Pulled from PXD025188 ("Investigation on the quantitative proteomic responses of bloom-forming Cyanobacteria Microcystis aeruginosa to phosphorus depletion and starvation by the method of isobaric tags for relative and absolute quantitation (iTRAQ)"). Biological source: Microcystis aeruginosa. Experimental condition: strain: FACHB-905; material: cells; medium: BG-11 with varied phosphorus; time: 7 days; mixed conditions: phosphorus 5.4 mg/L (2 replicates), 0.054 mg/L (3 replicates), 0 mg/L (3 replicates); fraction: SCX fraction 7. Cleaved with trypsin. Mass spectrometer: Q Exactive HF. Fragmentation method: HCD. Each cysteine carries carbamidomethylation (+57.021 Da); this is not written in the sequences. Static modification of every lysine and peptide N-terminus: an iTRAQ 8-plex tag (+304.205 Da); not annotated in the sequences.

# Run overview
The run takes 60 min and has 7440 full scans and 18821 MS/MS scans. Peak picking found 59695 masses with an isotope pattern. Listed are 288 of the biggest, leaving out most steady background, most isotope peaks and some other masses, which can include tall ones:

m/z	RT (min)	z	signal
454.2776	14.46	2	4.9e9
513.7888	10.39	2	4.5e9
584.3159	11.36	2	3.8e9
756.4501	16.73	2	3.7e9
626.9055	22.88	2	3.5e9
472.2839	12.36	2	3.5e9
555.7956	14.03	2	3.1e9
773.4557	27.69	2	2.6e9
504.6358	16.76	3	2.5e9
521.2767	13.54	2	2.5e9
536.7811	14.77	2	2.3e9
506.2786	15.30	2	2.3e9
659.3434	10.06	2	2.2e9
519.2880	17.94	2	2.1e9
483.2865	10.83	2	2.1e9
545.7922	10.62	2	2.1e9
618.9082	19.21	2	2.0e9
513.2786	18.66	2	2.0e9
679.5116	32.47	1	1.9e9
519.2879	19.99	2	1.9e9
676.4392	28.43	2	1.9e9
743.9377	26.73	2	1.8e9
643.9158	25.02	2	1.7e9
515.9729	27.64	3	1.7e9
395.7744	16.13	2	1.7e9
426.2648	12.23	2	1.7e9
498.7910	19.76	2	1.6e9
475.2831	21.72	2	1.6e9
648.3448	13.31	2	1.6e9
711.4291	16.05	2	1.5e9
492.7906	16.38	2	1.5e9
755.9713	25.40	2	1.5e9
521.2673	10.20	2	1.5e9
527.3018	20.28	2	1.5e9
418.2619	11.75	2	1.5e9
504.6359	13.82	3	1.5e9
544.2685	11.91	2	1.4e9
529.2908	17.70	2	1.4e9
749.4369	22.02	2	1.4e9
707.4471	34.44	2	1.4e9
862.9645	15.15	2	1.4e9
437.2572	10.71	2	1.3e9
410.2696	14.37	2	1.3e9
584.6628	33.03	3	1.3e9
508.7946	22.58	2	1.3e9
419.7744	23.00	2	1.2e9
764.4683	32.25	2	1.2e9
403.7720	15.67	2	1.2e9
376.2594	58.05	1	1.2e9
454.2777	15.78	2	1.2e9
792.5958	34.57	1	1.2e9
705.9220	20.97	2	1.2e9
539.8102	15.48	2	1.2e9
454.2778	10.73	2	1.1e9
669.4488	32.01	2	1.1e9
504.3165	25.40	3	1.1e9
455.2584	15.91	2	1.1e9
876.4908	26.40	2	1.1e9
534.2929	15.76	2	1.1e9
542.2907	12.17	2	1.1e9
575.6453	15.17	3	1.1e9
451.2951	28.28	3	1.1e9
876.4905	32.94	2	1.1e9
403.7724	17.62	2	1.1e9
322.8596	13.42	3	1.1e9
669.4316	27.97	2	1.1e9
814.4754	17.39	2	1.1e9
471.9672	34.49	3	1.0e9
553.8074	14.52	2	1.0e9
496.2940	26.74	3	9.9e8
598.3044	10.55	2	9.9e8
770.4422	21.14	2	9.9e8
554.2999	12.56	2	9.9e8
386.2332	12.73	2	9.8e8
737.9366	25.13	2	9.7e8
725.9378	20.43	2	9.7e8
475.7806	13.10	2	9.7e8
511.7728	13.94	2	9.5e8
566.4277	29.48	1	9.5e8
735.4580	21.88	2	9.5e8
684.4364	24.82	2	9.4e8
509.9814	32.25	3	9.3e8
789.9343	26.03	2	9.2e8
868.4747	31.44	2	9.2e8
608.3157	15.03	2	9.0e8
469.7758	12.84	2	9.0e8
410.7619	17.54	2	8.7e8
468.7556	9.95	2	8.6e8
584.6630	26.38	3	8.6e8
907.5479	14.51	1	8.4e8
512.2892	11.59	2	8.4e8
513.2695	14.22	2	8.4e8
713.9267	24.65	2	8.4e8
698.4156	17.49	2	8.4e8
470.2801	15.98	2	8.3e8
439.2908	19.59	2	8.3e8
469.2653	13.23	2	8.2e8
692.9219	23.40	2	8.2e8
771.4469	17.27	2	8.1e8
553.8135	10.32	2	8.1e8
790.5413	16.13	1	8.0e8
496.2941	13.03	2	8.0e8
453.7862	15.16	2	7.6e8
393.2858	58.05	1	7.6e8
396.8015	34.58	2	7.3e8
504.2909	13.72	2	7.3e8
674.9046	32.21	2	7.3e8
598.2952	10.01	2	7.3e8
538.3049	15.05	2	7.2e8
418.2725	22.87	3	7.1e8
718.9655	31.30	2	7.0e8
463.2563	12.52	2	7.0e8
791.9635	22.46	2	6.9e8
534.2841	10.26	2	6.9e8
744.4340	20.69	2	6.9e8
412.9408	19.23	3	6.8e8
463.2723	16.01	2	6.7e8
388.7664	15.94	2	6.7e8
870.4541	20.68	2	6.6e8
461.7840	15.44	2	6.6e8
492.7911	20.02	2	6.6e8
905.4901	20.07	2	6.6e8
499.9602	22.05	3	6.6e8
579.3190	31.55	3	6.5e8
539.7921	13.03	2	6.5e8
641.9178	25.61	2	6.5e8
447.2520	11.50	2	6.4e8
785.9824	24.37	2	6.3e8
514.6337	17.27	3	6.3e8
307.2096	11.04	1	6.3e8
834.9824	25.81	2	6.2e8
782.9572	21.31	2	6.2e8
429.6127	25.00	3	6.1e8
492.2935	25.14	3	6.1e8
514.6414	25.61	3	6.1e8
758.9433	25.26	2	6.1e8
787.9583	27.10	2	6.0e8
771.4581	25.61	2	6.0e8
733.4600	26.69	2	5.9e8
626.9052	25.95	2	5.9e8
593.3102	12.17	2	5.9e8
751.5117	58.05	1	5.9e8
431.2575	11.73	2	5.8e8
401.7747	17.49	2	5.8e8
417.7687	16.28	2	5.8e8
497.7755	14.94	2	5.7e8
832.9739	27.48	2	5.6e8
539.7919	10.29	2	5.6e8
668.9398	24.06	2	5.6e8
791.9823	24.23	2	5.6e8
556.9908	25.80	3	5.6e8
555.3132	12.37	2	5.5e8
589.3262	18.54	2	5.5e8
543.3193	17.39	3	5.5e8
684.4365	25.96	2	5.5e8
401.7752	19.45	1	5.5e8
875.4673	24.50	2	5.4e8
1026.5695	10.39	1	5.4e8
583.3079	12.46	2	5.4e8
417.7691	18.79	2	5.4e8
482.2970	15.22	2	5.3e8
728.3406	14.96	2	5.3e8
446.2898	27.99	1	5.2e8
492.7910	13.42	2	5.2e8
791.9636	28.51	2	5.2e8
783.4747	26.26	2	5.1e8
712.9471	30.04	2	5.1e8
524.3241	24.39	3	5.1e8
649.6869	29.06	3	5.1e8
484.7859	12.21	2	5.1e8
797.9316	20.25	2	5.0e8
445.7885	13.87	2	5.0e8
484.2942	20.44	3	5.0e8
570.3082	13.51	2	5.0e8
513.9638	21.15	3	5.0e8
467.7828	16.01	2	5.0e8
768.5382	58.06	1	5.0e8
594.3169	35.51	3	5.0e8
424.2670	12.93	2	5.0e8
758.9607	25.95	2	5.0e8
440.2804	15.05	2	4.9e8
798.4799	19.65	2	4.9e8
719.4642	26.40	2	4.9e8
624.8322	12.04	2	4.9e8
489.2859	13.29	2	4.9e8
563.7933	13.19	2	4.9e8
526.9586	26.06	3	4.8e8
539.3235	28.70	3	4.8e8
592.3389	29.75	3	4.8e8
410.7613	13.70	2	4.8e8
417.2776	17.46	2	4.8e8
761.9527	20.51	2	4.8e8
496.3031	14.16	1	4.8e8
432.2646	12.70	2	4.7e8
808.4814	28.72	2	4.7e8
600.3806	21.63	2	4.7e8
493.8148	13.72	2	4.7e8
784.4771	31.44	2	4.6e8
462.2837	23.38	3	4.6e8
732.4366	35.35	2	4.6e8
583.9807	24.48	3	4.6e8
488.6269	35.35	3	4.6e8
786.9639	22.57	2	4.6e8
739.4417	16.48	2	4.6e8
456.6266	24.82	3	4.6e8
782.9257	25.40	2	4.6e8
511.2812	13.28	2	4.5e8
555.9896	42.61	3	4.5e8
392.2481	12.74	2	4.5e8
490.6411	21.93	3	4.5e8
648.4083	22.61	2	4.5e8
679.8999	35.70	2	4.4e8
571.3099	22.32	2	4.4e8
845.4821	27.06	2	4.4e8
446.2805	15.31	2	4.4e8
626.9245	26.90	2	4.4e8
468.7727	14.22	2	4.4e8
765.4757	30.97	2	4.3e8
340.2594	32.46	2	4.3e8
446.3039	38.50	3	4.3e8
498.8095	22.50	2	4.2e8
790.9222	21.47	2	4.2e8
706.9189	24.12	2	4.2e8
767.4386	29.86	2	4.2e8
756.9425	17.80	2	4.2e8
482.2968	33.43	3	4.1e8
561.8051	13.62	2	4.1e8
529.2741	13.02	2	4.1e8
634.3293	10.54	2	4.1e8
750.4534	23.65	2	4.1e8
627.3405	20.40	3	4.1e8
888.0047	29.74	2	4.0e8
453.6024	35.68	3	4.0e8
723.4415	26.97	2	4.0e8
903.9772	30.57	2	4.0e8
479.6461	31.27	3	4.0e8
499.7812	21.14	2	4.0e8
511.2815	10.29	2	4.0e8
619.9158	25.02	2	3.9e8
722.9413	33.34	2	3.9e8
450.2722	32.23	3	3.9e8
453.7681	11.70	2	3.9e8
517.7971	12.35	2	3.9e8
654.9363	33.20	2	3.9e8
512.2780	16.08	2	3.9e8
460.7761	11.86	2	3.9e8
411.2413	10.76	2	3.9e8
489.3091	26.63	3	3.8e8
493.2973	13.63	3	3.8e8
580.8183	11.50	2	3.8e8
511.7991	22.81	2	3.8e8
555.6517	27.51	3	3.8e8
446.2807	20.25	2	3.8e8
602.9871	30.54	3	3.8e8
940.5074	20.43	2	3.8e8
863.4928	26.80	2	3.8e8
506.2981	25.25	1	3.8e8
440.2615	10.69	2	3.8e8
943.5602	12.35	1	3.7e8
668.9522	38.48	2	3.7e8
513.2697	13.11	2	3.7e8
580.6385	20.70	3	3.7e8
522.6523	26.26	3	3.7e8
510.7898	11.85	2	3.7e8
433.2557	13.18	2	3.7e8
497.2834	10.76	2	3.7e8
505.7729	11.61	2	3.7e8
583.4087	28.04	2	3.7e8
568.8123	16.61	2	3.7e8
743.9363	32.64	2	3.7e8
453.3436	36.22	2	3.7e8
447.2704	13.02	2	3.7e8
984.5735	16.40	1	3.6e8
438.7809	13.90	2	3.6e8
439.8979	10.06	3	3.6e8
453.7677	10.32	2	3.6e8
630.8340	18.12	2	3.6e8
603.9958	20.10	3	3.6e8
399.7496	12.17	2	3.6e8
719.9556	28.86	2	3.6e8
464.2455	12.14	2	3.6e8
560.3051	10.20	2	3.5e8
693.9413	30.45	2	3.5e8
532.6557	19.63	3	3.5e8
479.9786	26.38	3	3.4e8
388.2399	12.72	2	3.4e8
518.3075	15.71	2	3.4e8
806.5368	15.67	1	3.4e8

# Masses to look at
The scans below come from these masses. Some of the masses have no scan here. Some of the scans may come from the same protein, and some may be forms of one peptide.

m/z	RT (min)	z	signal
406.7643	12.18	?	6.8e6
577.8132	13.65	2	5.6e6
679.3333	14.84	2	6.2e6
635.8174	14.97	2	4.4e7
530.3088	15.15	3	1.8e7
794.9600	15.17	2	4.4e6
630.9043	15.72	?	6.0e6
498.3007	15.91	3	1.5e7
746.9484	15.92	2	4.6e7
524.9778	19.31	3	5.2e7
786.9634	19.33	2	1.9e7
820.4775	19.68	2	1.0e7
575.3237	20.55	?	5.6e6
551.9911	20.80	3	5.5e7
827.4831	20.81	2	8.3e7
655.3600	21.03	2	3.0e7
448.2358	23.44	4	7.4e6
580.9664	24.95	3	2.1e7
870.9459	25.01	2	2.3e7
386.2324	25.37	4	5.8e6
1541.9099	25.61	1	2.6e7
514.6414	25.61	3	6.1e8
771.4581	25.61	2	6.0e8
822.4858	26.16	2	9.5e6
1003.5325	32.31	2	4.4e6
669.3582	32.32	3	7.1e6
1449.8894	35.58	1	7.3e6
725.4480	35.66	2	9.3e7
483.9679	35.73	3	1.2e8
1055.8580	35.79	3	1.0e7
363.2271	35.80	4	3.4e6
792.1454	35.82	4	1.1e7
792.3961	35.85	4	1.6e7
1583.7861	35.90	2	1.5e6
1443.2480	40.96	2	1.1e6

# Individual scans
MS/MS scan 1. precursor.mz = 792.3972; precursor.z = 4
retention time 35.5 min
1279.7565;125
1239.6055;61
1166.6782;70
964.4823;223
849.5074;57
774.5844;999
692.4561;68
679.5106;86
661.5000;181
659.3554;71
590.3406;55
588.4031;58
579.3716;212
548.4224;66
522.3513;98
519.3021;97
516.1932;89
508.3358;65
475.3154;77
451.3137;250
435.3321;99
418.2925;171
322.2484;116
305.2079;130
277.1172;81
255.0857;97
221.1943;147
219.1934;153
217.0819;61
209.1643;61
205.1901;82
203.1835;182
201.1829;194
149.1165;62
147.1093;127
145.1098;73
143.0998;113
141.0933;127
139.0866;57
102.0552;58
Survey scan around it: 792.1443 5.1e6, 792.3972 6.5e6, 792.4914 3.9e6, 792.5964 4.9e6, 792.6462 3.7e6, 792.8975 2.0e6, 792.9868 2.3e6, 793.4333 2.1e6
Ranking:
1) VDASTGEFAGVFESEQPSDTDLGAK isolated at M+1 | 90%
From: Photosystem II extrinsic protein O (psbO, B0JTE4)
Peak assignments:
451.3137: y1
964.4823: b7
579.3716: y3
305.2079: whole tag
522.3513: y2
519.3021: b2
516.1932: internal PSDTD
659.3554: b4-18
692.4561: y4
1239.6055: b10
102.0552: Imm-E
590.3406: b3

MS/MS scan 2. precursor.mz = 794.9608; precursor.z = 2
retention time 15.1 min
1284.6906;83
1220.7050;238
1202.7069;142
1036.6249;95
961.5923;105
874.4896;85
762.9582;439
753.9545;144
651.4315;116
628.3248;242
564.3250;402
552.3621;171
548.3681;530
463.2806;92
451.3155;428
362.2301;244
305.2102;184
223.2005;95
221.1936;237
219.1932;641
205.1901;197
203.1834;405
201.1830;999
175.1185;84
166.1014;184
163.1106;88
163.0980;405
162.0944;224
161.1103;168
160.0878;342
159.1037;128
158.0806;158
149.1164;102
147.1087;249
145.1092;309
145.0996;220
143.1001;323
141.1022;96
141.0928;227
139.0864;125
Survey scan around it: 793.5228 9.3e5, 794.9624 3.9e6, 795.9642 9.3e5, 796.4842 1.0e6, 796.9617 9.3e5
Ranking:
1) GTM(ox)SLQVTK | 90%
From: Photosystem II extrinsic protein O (psbO, B0JTE4)
Peak assignments:
762.9582: p-64^2+
451.3155: y1
362.2301: b1
305.2102: whole tag
552.3621: y2
651.4315: y3
961.5923: y6-18
463.2806: b2
874.4896: b6-64

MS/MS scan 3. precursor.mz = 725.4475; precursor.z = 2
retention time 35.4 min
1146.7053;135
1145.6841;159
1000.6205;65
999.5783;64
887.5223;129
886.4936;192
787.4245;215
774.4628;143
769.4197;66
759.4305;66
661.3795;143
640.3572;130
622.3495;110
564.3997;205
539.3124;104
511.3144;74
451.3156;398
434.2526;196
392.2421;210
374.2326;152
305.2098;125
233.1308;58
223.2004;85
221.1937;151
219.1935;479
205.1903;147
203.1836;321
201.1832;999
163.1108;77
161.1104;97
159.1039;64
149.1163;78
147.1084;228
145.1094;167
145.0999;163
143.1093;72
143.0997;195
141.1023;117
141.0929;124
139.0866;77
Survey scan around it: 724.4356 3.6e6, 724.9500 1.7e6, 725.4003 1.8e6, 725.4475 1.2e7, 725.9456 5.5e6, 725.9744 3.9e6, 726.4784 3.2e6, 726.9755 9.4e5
Ranking:
1) SFTFVLK | 99%
From: Large ribosomal subunit protein uL11 (rplK, B0JNQ4)
Peak assignments:
451.3156: y1
787.4245: b4
392.2421: b1
564.3997: y2
886.4936: b5
640.3572: b3
305.2098: whole tag
622.3495: b3-18
539.3124: b2
511.3144: a2
759.4305: a4
769.4197: b4-18
999.5783: b6

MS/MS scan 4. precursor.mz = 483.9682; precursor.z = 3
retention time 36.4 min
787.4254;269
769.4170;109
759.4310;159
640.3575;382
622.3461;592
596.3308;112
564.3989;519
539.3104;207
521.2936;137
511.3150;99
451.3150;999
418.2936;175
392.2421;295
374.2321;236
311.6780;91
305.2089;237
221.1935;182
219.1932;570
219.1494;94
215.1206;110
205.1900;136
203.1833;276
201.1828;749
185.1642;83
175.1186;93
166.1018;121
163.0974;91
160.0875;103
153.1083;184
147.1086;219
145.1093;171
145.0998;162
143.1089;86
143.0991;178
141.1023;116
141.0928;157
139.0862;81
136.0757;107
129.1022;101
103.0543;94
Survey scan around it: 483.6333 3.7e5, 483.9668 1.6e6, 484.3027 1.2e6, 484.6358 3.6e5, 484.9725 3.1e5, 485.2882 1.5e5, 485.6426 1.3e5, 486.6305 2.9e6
The same neutral mass as scan 3, at another charge. Shared peaks include that scan's b1, b2, b3, b4, y1 and y2.
Ranking:
1) SFTFVLK | 99%
From: Large ribosomal subunit protein uL11 (rplK, B0JNQ4)
Peak assignments:
451.3150: y1
622.3461: b3-18
564.3989: y2
640.3575: b3
392.2421: b1
787.4254: b4
305.2089: whole tag
539.3104: b2
759.4310: a4
769.4170: b4-18
511.3150: a2

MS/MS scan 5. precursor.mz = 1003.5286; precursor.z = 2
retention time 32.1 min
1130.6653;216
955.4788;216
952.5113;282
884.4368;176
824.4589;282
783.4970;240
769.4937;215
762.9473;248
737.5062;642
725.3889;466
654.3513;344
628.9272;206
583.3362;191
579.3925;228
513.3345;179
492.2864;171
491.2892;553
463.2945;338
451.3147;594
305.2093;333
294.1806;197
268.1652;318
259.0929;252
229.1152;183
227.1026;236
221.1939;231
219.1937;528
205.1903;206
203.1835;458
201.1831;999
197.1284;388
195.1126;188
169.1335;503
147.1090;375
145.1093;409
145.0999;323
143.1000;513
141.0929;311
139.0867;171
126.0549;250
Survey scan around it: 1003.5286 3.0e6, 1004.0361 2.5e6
Ranking:
1) WYAVQVASGCEK | 99%
From: Transcription termination/antitermination protein NusG (nusG, B0JNQ3)
Peak assignments:
451.3147: y1
491.2892: b1
725.3889: b3
654.3513: b2
463.2945: a1
305.2093: whole tag
952.5113: b5
824.4589: b4
955.4788: y6
884.4368: y5

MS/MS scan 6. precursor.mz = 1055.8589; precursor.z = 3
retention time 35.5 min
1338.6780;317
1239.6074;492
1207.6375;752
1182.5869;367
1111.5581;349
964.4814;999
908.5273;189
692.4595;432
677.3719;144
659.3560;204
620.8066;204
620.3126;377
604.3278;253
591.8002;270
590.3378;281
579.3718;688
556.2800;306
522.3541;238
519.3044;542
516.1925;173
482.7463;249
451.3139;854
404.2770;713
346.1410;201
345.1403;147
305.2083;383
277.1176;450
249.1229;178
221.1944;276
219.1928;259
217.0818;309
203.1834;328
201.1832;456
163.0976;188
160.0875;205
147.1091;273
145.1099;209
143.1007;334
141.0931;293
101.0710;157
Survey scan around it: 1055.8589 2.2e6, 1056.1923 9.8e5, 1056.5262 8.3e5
Ranking:
1) VDASTGEFAGVFESEQPSDTDLGAK | 99%
From: Photosystem II extrinsic protein O (psbO, B0JTE4)
Peak assignments:
964.4814: b7
451.3139: y1
1207.6375: y9
404.2770: b1
579.3718: y3
519.3044: b2
1239.6074: b10
277.1176: internal EF
692.4595: y4
305.2083: whole tag
1182.5869: b9
1111.5581: b8
1338.6780: b11
217.0818: internal ES
590.3378: b3
604.3278: y9^2+
522.3541: y2
659.3560: b4-18
908.5273: y6
249.1229: internal EF-28
516.1925: internal PSDTD
101.0710: Imm-Q
345.1403: internal SEQ
677.3719: b4

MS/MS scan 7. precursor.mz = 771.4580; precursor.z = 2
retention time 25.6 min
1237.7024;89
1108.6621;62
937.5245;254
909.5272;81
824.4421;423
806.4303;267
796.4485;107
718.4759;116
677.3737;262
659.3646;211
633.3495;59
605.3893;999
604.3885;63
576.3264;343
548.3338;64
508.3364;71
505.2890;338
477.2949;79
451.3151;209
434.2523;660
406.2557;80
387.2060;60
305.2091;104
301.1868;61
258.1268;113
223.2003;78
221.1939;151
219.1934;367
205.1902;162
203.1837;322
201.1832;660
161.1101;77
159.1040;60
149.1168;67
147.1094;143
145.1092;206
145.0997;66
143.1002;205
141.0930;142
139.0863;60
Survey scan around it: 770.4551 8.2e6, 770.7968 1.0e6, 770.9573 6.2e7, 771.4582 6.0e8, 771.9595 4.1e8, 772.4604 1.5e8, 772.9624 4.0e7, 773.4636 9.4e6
Ranking:
1) EAATFIPGK | 99%
From: Photosystem II extrinsic protein O (psbO, B0JTE4)
Peak assignments:
605.3893: y3
434.2523: b1
824.4421: b5
576.3264: b3
505.2890: b2
806.4303: b5-18
677.3737: b4
937.5245: b6
659.3646: b4-18
451.3151: y1
718.4759: y4
796.4485: a5
305.2091: whole tag
909.5272: a6
406.2557: a1
477.2949: a2
508.3364: y2
548.3338: a3
1108.6621: y8

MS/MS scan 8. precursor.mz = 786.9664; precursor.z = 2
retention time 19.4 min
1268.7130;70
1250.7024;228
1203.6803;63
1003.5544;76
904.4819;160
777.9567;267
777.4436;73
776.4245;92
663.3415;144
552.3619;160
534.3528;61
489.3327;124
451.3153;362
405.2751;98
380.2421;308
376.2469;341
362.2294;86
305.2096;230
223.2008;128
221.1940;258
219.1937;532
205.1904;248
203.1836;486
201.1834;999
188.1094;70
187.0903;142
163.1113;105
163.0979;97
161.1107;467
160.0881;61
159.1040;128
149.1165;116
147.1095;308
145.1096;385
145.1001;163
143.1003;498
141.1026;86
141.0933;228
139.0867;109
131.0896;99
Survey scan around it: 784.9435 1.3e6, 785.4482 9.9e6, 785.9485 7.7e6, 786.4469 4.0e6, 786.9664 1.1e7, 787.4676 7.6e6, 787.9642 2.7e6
Relative to scan 2, this peptide measures about 15.99 Da lighter. Shared peaks include scan 2's b1, y1 and y2.
Ranking:
1) GTMSLQVTK | 90%
From: Photosystem II extrinsic protein O (psbO, B0JTE4)
Peak assignments:
451.3153: y1
777.9567: p-18^2+
552.3619: y2
904.4819: b6-18
663.3415: b4-18
776.4245: b5-18
362.2294: b1
1003.5544: b7-18
534.3528: y2-18

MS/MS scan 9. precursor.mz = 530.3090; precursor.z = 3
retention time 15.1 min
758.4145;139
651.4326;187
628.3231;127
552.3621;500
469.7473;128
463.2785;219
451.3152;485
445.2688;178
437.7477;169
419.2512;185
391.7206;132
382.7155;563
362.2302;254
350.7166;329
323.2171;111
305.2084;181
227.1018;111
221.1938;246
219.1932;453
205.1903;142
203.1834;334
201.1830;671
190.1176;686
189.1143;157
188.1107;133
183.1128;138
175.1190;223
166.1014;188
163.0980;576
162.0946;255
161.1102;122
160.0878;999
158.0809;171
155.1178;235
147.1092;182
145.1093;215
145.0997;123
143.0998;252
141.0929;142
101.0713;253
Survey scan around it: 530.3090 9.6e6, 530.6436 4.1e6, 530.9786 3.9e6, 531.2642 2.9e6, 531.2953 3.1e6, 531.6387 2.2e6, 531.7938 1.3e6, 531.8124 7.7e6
Same neutral mass as scan 2, at another charge and at about the same time. Shared peaks include scan 2's b1, b2, y1, y2 and y3.
Ranking:
1) GTM(ox)SLQVTK | 99%
From: Photosystem II extrinsic protein O (psbO, B0JTE4)
Peak assignments:
552.3621: y2
451.3152: y1
362.2302: b1
101.0713: Imm-Q
463.2785: b2
651.4326: y3
305.2084: whole tag
445.2688: b2-18

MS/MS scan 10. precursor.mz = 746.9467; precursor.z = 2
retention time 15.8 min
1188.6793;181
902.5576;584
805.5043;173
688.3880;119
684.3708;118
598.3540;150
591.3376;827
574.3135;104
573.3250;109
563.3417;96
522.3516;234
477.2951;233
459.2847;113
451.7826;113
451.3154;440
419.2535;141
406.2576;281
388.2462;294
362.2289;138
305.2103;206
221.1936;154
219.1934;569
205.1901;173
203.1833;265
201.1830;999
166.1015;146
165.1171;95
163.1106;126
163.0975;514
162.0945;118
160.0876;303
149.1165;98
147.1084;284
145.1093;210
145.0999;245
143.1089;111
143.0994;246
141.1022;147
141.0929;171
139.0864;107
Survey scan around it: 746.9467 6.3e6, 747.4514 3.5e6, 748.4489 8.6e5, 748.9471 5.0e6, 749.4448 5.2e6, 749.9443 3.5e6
Ranking:
1) TANPPSVAK | 99%
From: Gas vesicle protein (gvpV, B0JPL7)
Peak assignments:
591.3376: b3
902.5576: y6
451.3154: y1
406.2576: b1
522.3516: y2
477.2951: b2
305.2103: whole tag
805.5043: y5
688.3880: b4
459.2847: b2-18
451.7826: y6^2+
573.3250: b3-18
574.3135: b3-17
563.3417: a3

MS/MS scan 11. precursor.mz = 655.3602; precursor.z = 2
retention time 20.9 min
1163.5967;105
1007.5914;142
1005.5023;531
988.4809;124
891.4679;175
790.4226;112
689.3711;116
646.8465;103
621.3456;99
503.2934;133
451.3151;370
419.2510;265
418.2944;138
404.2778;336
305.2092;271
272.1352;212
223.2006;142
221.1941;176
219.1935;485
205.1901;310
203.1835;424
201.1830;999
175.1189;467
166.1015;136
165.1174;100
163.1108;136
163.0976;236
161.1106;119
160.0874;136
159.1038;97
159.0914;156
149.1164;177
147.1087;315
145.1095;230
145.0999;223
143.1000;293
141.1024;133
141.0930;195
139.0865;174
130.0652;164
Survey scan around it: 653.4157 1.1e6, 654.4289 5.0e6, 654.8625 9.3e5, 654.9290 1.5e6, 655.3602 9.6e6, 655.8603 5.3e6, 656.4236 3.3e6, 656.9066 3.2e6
Ranking:
1) NTTWTINR | 99%
From: Amino acid transport system substrate-binding protein (MAE_57080, B0JHW8)
Peak assignments:
175.1189: y1
419.2510: b1
272.1352: y2-17
891.4679: y7
159.0914: Imm-W
503.2934: y4
689.3711: y5
790.4226: y6
646.8465: p-17^2+
621.3456: b3

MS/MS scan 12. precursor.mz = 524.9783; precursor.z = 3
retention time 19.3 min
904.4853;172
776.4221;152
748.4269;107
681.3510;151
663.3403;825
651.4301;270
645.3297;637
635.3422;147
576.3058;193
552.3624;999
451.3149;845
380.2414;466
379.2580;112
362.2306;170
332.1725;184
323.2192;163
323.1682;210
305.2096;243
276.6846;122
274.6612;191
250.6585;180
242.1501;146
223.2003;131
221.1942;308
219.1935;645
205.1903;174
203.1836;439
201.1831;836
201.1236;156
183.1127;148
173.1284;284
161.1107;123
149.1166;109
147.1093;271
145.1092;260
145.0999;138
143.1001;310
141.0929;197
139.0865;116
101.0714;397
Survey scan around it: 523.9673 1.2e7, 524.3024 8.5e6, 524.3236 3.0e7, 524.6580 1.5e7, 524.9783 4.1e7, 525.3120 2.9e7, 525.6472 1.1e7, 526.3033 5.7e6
The same neutral mass as scan 8, at another charge and at about the same time. Shared peaks include scan 8's b1, y1 and y2.
Ranking:
1) GTMSLQVTK | 99%
From: Photosystem II extrinsic protein O (psbO, B0JTE4)
Peak assignments:
552.3624: y2
451.3149: y1
663.3403: b4-18
101.0714: Imm-Q
651.4301: y3
305.2096: whole tag
576.3058: b3-18
904.4853: b6-18
362.2306: b1
776.4221: b5-18
681.3510: b4
276.6846: y2^2+

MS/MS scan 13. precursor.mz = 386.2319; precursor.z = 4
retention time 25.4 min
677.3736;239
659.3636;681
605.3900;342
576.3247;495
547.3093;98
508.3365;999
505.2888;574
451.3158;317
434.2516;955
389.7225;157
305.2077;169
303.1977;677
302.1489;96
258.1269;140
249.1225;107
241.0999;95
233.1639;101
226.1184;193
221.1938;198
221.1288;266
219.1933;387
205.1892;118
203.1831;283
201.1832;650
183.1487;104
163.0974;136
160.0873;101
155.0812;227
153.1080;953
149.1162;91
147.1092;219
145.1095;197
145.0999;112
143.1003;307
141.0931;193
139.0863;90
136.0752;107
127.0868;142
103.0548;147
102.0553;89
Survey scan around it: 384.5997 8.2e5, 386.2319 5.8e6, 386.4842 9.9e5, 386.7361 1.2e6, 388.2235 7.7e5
The same neutral mass as scan 7, at another charge and at about the same time. The peaks in common include scan 7's b1, b2, b3, b4, y1, y2 and y3.
Ranking:
1) EAATFIPGK | 99%
From: Photosystem II extrinsic protein O (psbO, B0JTE4)
Peak assignments:
508.3365: y2
434.2516: b1
659.3636: b4-18
303.1977: y3^2+
505.2888: b2
576.3247: b3
605.3900: y3
451.3158: y1
221.1288: internal TF-28
677.3736: b4
155.0812: internal PG
127.0868: internal PG-28
249.1225: internal TF
102.0553: Imm-E

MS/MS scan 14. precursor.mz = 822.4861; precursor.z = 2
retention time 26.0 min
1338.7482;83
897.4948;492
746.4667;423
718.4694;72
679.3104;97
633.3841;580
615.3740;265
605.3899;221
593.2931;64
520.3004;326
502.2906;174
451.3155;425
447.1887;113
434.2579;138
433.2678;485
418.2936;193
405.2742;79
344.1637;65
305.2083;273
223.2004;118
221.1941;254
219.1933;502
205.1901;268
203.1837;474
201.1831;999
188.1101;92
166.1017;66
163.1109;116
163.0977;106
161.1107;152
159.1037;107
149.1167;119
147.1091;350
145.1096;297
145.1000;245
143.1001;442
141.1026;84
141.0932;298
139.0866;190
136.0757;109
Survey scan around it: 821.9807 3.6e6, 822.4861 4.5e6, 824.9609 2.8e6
Ranking:
1) QSLIPGYEK isolated at M+1 | 99%
From: Homoserine kinase (thrB, B0JVI2)
Peak assignments:
633.3841: b3
897.4948: y5
433.2678: b1
451.3155: y1
746.4667: b4
520.3004: b2
305.2083: whole tag
615.3740: b3-18
605.3899: a3
502.2906: b2-18
136.0757: Imm-Y
405.2742: a1
718.4694: a4

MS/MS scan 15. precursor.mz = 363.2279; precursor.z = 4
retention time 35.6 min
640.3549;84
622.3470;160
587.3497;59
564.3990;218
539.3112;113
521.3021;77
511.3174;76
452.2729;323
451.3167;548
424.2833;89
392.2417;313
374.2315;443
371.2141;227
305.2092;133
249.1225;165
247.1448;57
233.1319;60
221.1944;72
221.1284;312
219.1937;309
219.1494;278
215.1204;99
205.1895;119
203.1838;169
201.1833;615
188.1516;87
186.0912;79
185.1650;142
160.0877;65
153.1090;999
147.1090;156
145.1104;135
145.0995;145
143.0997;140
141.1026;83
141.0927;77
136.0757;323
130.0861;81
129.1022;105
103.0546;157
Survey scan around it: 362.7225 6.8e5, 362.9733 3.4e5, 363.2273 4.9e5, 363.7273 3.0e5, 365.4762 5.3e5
Same neutral mass as scan 4, in a different charge state. The peaks in common include that scan's b1, b2, b3, y1 and y2.
Ranking:
1) SFTFVLK | 99%
From: Large ribosomal subunit protein uL11 (rplK, B0JNQ4)
Peak assignments:
451.3167: y1
392.2417: b1
564.3990: y2
622.3470: b3-18
305.2092: whole tag
539.3112: b2
640.3549: b3
521.3021: b2-18
511.3174: a2

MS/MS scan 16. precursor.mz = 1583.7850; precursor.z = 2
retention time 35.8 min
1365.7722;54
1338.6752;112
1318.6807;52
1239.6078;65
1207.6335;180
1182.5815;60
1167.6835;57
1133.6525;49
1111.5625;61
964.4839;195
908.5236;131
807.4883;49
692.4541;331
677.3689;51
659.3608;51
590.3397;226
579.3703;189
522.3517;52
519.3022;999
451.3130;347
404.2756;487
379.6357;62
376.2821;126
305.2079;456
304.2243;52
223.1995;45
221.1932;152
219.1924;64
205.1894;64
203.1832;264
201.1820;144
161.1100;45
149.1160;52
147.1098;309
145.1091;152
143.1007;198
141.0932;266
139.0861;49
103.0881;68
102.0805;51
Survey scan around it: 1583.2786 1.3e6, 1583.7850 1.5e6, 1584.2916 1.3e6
Ranking:
1) VDASTGEFAGVFESEQPSDTDLGAK isolated at M+1 | 98%
From: Photosystem II extrinsic protein O (psbO, B0JTE4)
Peak assignments:
519.3022: b2
404.2756: b1
305.2079: whole tag
451.3130: y1
692.4541: y4
590.3397: b3
964.4839: b7
579.3703: y3
1207.6335: y9
908.5236: y6
376.2821: a1
1338.6752: b11
1239.6078: b10
1111.5625: b8
1182.5815: b9
522.3517: y2
1318.6807: y10-17
677.3689: b4
659.3608: b4-18
807.4883: y5

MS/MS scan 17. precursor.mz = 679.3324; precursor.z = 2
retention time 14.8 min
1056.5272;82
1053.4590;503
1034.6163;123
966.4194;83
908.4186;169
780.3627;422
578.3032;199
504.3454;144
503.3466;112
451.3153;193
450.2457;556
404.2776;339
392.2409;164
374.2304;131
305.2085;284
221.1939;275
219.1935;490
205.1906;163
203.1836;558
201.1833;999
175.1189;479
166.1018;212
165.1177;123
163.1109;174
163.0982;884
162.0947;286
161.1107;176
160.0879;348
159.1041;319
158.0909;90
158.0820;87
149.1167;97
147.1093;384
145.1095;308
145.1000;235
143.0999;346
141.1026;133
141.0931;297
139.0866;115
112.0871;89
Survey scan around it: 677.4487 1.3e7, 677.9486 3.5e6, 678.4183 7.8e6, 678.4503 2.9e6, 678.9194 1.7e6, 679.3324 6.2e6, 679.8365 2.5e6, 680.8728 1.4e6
Ranking:
1) SADSQDFQR | 95%
From: Photosystem II extrinsic protein O (psbO, B0JTE4)
Peak assignments:
450.2457: y3
175.1189: y1
780.3627: y6
305.2085: whole tag
578.3032: b3
908.4186: b6
392.2409: b1
158.0909: y1-17
112.0871: Imm-R-17
966.4194: y8

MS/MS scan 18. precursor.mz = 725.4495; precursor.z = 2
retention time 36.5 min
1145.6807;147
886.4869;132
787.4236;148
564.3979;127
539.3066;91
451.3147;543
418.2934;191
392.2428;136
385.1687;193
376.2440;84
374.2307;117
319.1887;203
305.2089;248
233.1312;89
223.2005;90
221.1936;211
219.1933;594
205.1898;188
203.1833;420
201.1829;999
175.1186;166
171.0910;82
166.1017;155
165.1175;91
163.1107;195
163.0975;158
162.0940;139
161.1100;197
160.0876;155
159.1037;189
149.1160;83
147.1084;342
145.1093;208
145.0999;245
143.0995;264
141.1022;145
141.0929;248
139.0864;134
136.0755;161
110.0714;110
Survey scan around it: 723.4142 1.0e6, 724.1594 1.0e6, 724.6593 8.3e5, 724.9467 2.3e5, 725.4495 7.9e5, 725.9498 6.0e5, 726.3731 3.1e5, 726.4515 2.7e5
The same neutral mass as scan 4, at another charge and at about the same time. The peaks in common include that scan's b1, b2, b4, y1 and y2.
Ranking:
1) SFTFVLK | 90%
From: Large ribosomal subunit protein uL11 (rplK, B0JNQ4)
Peak assignments:
451.3147: y1
305.2089: whole tag
787.4236: b4
392.2428: b1
886.4869: b5
564.3979: y2
539.3066: b2

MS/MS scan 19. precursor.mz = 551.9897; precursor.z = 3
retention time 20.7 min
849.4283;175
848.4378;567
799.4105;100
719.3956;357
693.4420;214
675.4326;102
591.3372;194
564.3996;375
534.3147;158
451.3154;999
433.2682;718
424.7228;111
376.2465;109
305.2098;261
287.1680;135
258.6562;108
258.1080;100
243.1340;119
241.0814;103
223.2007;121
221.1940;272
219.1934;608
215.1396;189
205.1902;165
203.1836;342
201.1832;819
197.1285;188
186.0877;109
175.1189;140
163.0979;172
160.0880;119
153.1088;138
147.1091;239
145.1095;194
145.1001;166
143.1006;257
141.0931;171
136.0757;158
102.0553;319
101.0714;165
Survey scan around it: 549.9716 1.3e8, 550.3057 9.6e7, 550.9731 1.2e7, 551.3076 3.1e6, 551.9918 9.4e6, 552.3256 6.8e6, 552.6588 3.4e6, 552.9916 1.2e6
Ranking:
1) QTGQEIELK | 99%
From: Single-stranded nucleic acid binding protein (MAE_04010, B0JN59)
Peak assignments:
451.3154: y1
433.2682: b1
848.4378: b5
564.3996: y2
719.3956: b4
102.0553: Imm-E
305.2098: whole tag
693.4420: y3
591.3372: b3
101.0714: Imm-Q
534.3147: b2
675.4326: y3-18

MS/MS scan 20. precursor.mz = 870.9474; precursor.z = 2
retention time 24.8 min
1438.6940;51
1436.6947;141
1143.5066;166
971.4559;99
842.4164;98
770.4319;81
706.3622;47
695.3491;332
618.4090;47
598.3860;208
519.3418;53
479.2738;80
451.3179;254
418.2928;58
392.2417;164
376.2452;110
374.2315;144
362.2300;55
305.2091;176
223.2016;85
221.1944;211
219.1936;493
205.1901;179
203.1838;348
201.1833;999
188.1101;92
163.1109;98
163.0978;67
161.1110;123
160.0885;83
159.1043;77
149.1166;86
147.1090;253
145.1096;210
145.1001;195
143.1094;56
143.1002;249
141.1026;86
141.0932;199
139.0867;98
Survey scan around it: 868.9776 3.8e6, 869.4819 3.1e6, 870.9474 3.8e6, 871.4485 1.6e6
Ranking:
1) SSTDFEGDFK | 99%
From: Photosystem II extrinsic protein O (psbO, B0JTE4)
Peak assignments:
695.3491: b4
451.3179: y1
598.3860: y2
305.2091: whole tag
1143.5066: b8
392.2417: b1
971.4559: b6
842.4164: b5
770.4319: y4
479.2738: b2

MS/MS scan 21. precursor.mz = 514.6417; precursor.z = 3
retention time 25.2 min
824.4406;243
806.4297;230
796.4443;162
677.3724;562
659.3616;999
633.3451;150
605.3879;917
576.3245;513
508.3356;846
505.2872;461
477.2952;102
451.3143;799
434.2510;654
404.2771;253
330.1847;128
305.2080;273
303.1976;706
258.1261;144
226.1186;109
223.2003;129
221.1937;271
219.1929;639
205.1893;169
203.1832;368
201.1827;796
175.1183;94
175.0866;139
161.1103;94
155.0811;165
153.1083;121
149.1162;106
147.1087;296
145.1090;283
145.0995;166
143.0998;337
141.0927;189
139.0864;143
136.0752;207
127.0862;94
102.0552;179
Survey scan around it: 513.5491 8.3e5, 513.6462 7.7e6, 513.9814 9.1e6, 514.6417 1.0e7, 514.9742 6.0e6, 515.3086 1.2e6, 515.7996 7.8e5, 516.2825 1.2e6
Same neutral mass as scan 7, at another charge and at about the same time. The peaks in common include scan 7's b1, b2, b3, b4, b5, y1, y2 and y3.
Ranking:
1) EAATFIPGK | 99%
From: Photosystem II extrinsic protein O (psbO, B0JTE4)
Peak assignments:
659.3616: b4-18
605.3879: y3
508.3356: y2
451.3143: y1
303.1976: y3^2+
434.2510: b1
677.3724: b4
576.3245: b3
505.2872: b2
305.2080: whole tag
824.4406: b5
806.4297: b5-18
102.0552: Imm-E
155.0811: internal PG
796.4443: a5
477.2952: a2
127.0862: internal PG-28

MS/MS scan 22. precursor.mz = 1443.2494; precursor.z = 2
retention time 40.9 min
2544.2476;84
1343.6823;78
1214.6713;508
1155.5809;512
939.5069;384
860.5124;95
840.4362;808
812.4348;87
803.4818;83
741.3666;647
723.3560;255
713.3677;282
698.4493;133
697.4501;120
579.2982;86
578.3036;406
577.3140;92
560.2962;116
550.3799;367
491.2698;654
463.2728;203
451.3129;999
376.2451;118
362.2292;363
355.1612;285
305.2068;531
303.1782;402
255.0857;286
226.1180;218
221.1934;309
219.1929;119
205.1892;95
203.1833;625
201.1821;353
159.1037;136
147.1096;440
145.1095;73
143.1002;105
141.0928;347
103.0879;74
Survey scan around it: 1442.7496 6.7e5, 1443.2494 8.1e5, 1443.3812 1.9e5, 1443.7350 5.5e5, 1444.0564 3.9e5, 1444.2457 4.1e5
Ranking:
1) GESYVVTDLCLEPQEYFVK isolated at M+1 | 99%
From: Photosystem II extrinsic protein O (psbO, B0JTE4)
Peak assignments:
451.3129: y1
840.4362: b5
491.2698: b2
741.3666: b4
1155.5809: b8
1214.6713: y7
578.3036: b3
939.5069: b6
550.3799: y2
362.2292: b1
355.1612: internal EPQ
713.3677: a4
723.3560: b4-18
226.1180: internal PQ
463.2728: a2
698.4493: y3 isotope
697.4501: y3
560.2962: b3-18
860.5124: y4
812.4348: a5
1343.6823: y8

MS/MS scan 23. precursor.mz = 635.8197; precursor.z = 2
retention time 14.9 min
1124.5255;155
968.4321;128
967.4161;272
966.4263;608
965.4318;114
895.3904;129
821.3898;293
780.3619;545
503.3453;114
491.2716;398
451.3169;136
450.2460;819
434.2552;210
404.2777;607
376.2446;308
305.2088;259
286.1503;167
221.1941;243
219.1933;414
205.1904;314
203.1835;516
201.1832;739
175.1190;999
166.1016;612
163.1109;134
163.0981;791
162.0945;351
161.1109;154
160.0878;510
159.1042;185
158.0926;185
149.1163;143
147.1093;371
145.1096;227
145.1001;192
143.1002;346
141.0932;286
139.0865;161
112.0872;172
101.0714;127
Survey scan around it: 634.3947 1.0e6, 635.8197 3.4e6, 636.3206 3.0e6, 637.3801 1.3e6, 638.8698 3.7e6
Compared with scan 17, this peptide measures about 87.03 Da lighter. The peaks in common include that scan's y1, y3 and y6. Moved by the same mass: scan 17's b3 to 491.2716 (b2 here), b6 to 821.3898 (b5 here).
Ranking:
1) ADSQDFQR | 95%
From: Photosystem II extrinsic protein O (psbO, B0JTE4)
Peak assignments:
175.1190: y1
450.2460: y3
780.3619: y6
491.2716: b2
376.2446: b1
821.3898: b5
158.0926: y1-17
112.0872: Imm-R-17
286.1503: y2-17
895.3904: y7
101.0714: Imm-Q

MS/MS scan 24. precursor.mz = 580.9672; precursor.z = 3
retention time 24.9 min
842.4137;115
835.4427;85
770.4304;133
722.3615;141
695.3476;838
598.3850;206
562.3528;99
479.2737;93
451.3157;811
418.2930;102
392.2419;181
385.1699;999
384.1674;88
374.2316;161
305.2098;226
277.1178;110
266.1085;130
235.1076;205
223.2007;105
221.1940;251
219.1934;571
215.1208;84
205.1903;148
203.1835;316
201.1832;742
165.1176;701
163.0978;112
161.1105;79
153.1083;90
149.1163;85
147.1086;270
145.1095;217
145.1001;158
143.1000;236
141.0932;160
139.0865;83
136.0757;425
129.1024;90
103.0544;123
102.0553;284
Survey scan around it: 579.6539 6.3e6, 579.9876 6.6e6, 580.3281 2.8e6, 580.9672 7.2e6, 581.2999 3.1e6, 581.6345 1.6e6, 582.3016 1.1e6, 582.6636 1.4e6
The same neutral mass as scan 20, in a different charge state and at about the same time. The peaks in common include scan 20's b1, b2, b4, b5, y1, y2 and y4.
Ranking:
1) SSTDFEGDFK | 99%
From: Photosystem II extrinsic protein O (psbO, B0JTE4)
Peak assignments:
695.3476: b4
451.3157: y1
102.0553: Imm-E
305.2098: whole tag
598.3850: y2
392.2419: b1
770.4304: y4
842.4137: b5
479.2737: b2

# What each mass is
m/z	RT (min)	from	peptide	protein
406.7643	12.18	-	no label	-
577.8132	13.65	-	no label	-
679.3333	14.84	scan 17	SADSQDFQR	psbO
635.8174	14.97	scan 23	ADSQDFQR	psbO
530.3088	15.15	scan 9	GTM(ox)SLQVTK	psbO
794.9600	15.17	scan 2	GTM(ox)SLQVTK	psbO
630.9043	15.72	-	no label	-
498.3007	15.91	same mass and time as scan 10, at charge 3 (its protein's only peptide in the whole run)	TANPPSVAK	gvpV (rests on one peptide)
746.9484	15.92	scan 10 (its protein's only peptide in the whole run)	TANPPSVAK	gvpV (rests on one peptide)
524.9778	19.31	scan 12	GTMSLQVTK	psbO
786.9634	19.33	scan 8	GTMSLQVTK	psbO
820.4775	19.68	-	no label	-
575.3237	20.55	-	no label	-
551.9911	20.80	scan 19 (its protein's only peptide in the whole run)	QTGQEIELK	Single-stranded nucleic acid binding protein (B0JN59) (rests on one peptide)
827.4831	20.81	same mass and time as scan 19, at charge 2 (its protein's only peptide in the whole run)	QTGQEIELK	Single-stranded nucleic acid binding protein (B0JN59) (rests on one peptide)
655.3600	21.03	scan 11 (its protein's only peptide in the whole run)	NTTWTINR	Amino acid transport system substrate-binding protein (B0JHW8) (rests on one peptide)
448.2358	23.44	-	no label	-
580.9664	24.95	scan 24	SSTDFEGDFK	psbO
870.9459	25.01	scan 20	SSTDFEGDFK	psbO
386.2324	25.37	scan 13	EAATFIPGK	psbO
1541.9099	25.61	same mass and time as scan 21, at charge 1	EAATFIPGK	psbO
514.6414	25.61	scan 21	EAATFIPGK	psbO
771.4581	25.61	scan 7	EAATFIPGK	psbO
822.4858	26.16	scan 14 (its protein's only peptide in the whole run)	QSLIPGYEK isolated at M+1	thrB (rests on one peptide)
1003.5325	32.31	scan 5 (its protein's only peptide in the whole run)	WYAVQVASGCEK	nusG (rests on one peptide)
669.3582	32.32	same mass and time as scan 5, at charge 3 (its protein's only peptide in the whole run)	WYAVQVASGCEK	nusG (rests on one peptide)
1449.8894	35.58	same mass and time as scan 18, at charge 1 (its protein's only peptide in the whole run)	SFTFVLK	rplK (rests on one peptide)
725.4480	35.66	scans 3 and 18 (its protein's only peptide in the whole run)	SFTFVLK	rplK (rests on one peptide)
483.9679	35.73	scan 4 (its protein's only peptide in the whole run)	SFTFVLK	rplK (rests on one peptide)
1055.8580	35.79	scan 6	VDASTGEFAGVFESEQPSDTDLGAK	psbO
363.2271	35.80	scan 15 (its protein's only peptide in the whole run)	SFTFVLK	rplK (rests on one peptide)
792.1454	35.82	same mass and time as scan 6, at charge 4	VDASTGEFAGVFESEQPSDTDLGAK	psbO
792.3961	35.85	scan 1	VDASTGEFAGVFESEQPSDTDLGAK isolated at M+1	psbO
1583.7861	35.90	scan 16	VDASTGEFAGVFESEQPSDTDLGAK isolated at M+1	psbO
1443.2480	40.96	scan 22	GESYVVTDLCLEPQEYFVK isolated at M+1	psbO

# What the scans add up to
- Scans 1, 2, 6, 7, 8, 9, 12, 13, 16, 17, 20, 21, 22, 23 and 24: 7 peptides of Photosystem II extrinsic protein O (psbO, B0JTE4). These scans cover residues 64-82, 90-98, 167-176, 206-214 and 225-258 of its 277 residues.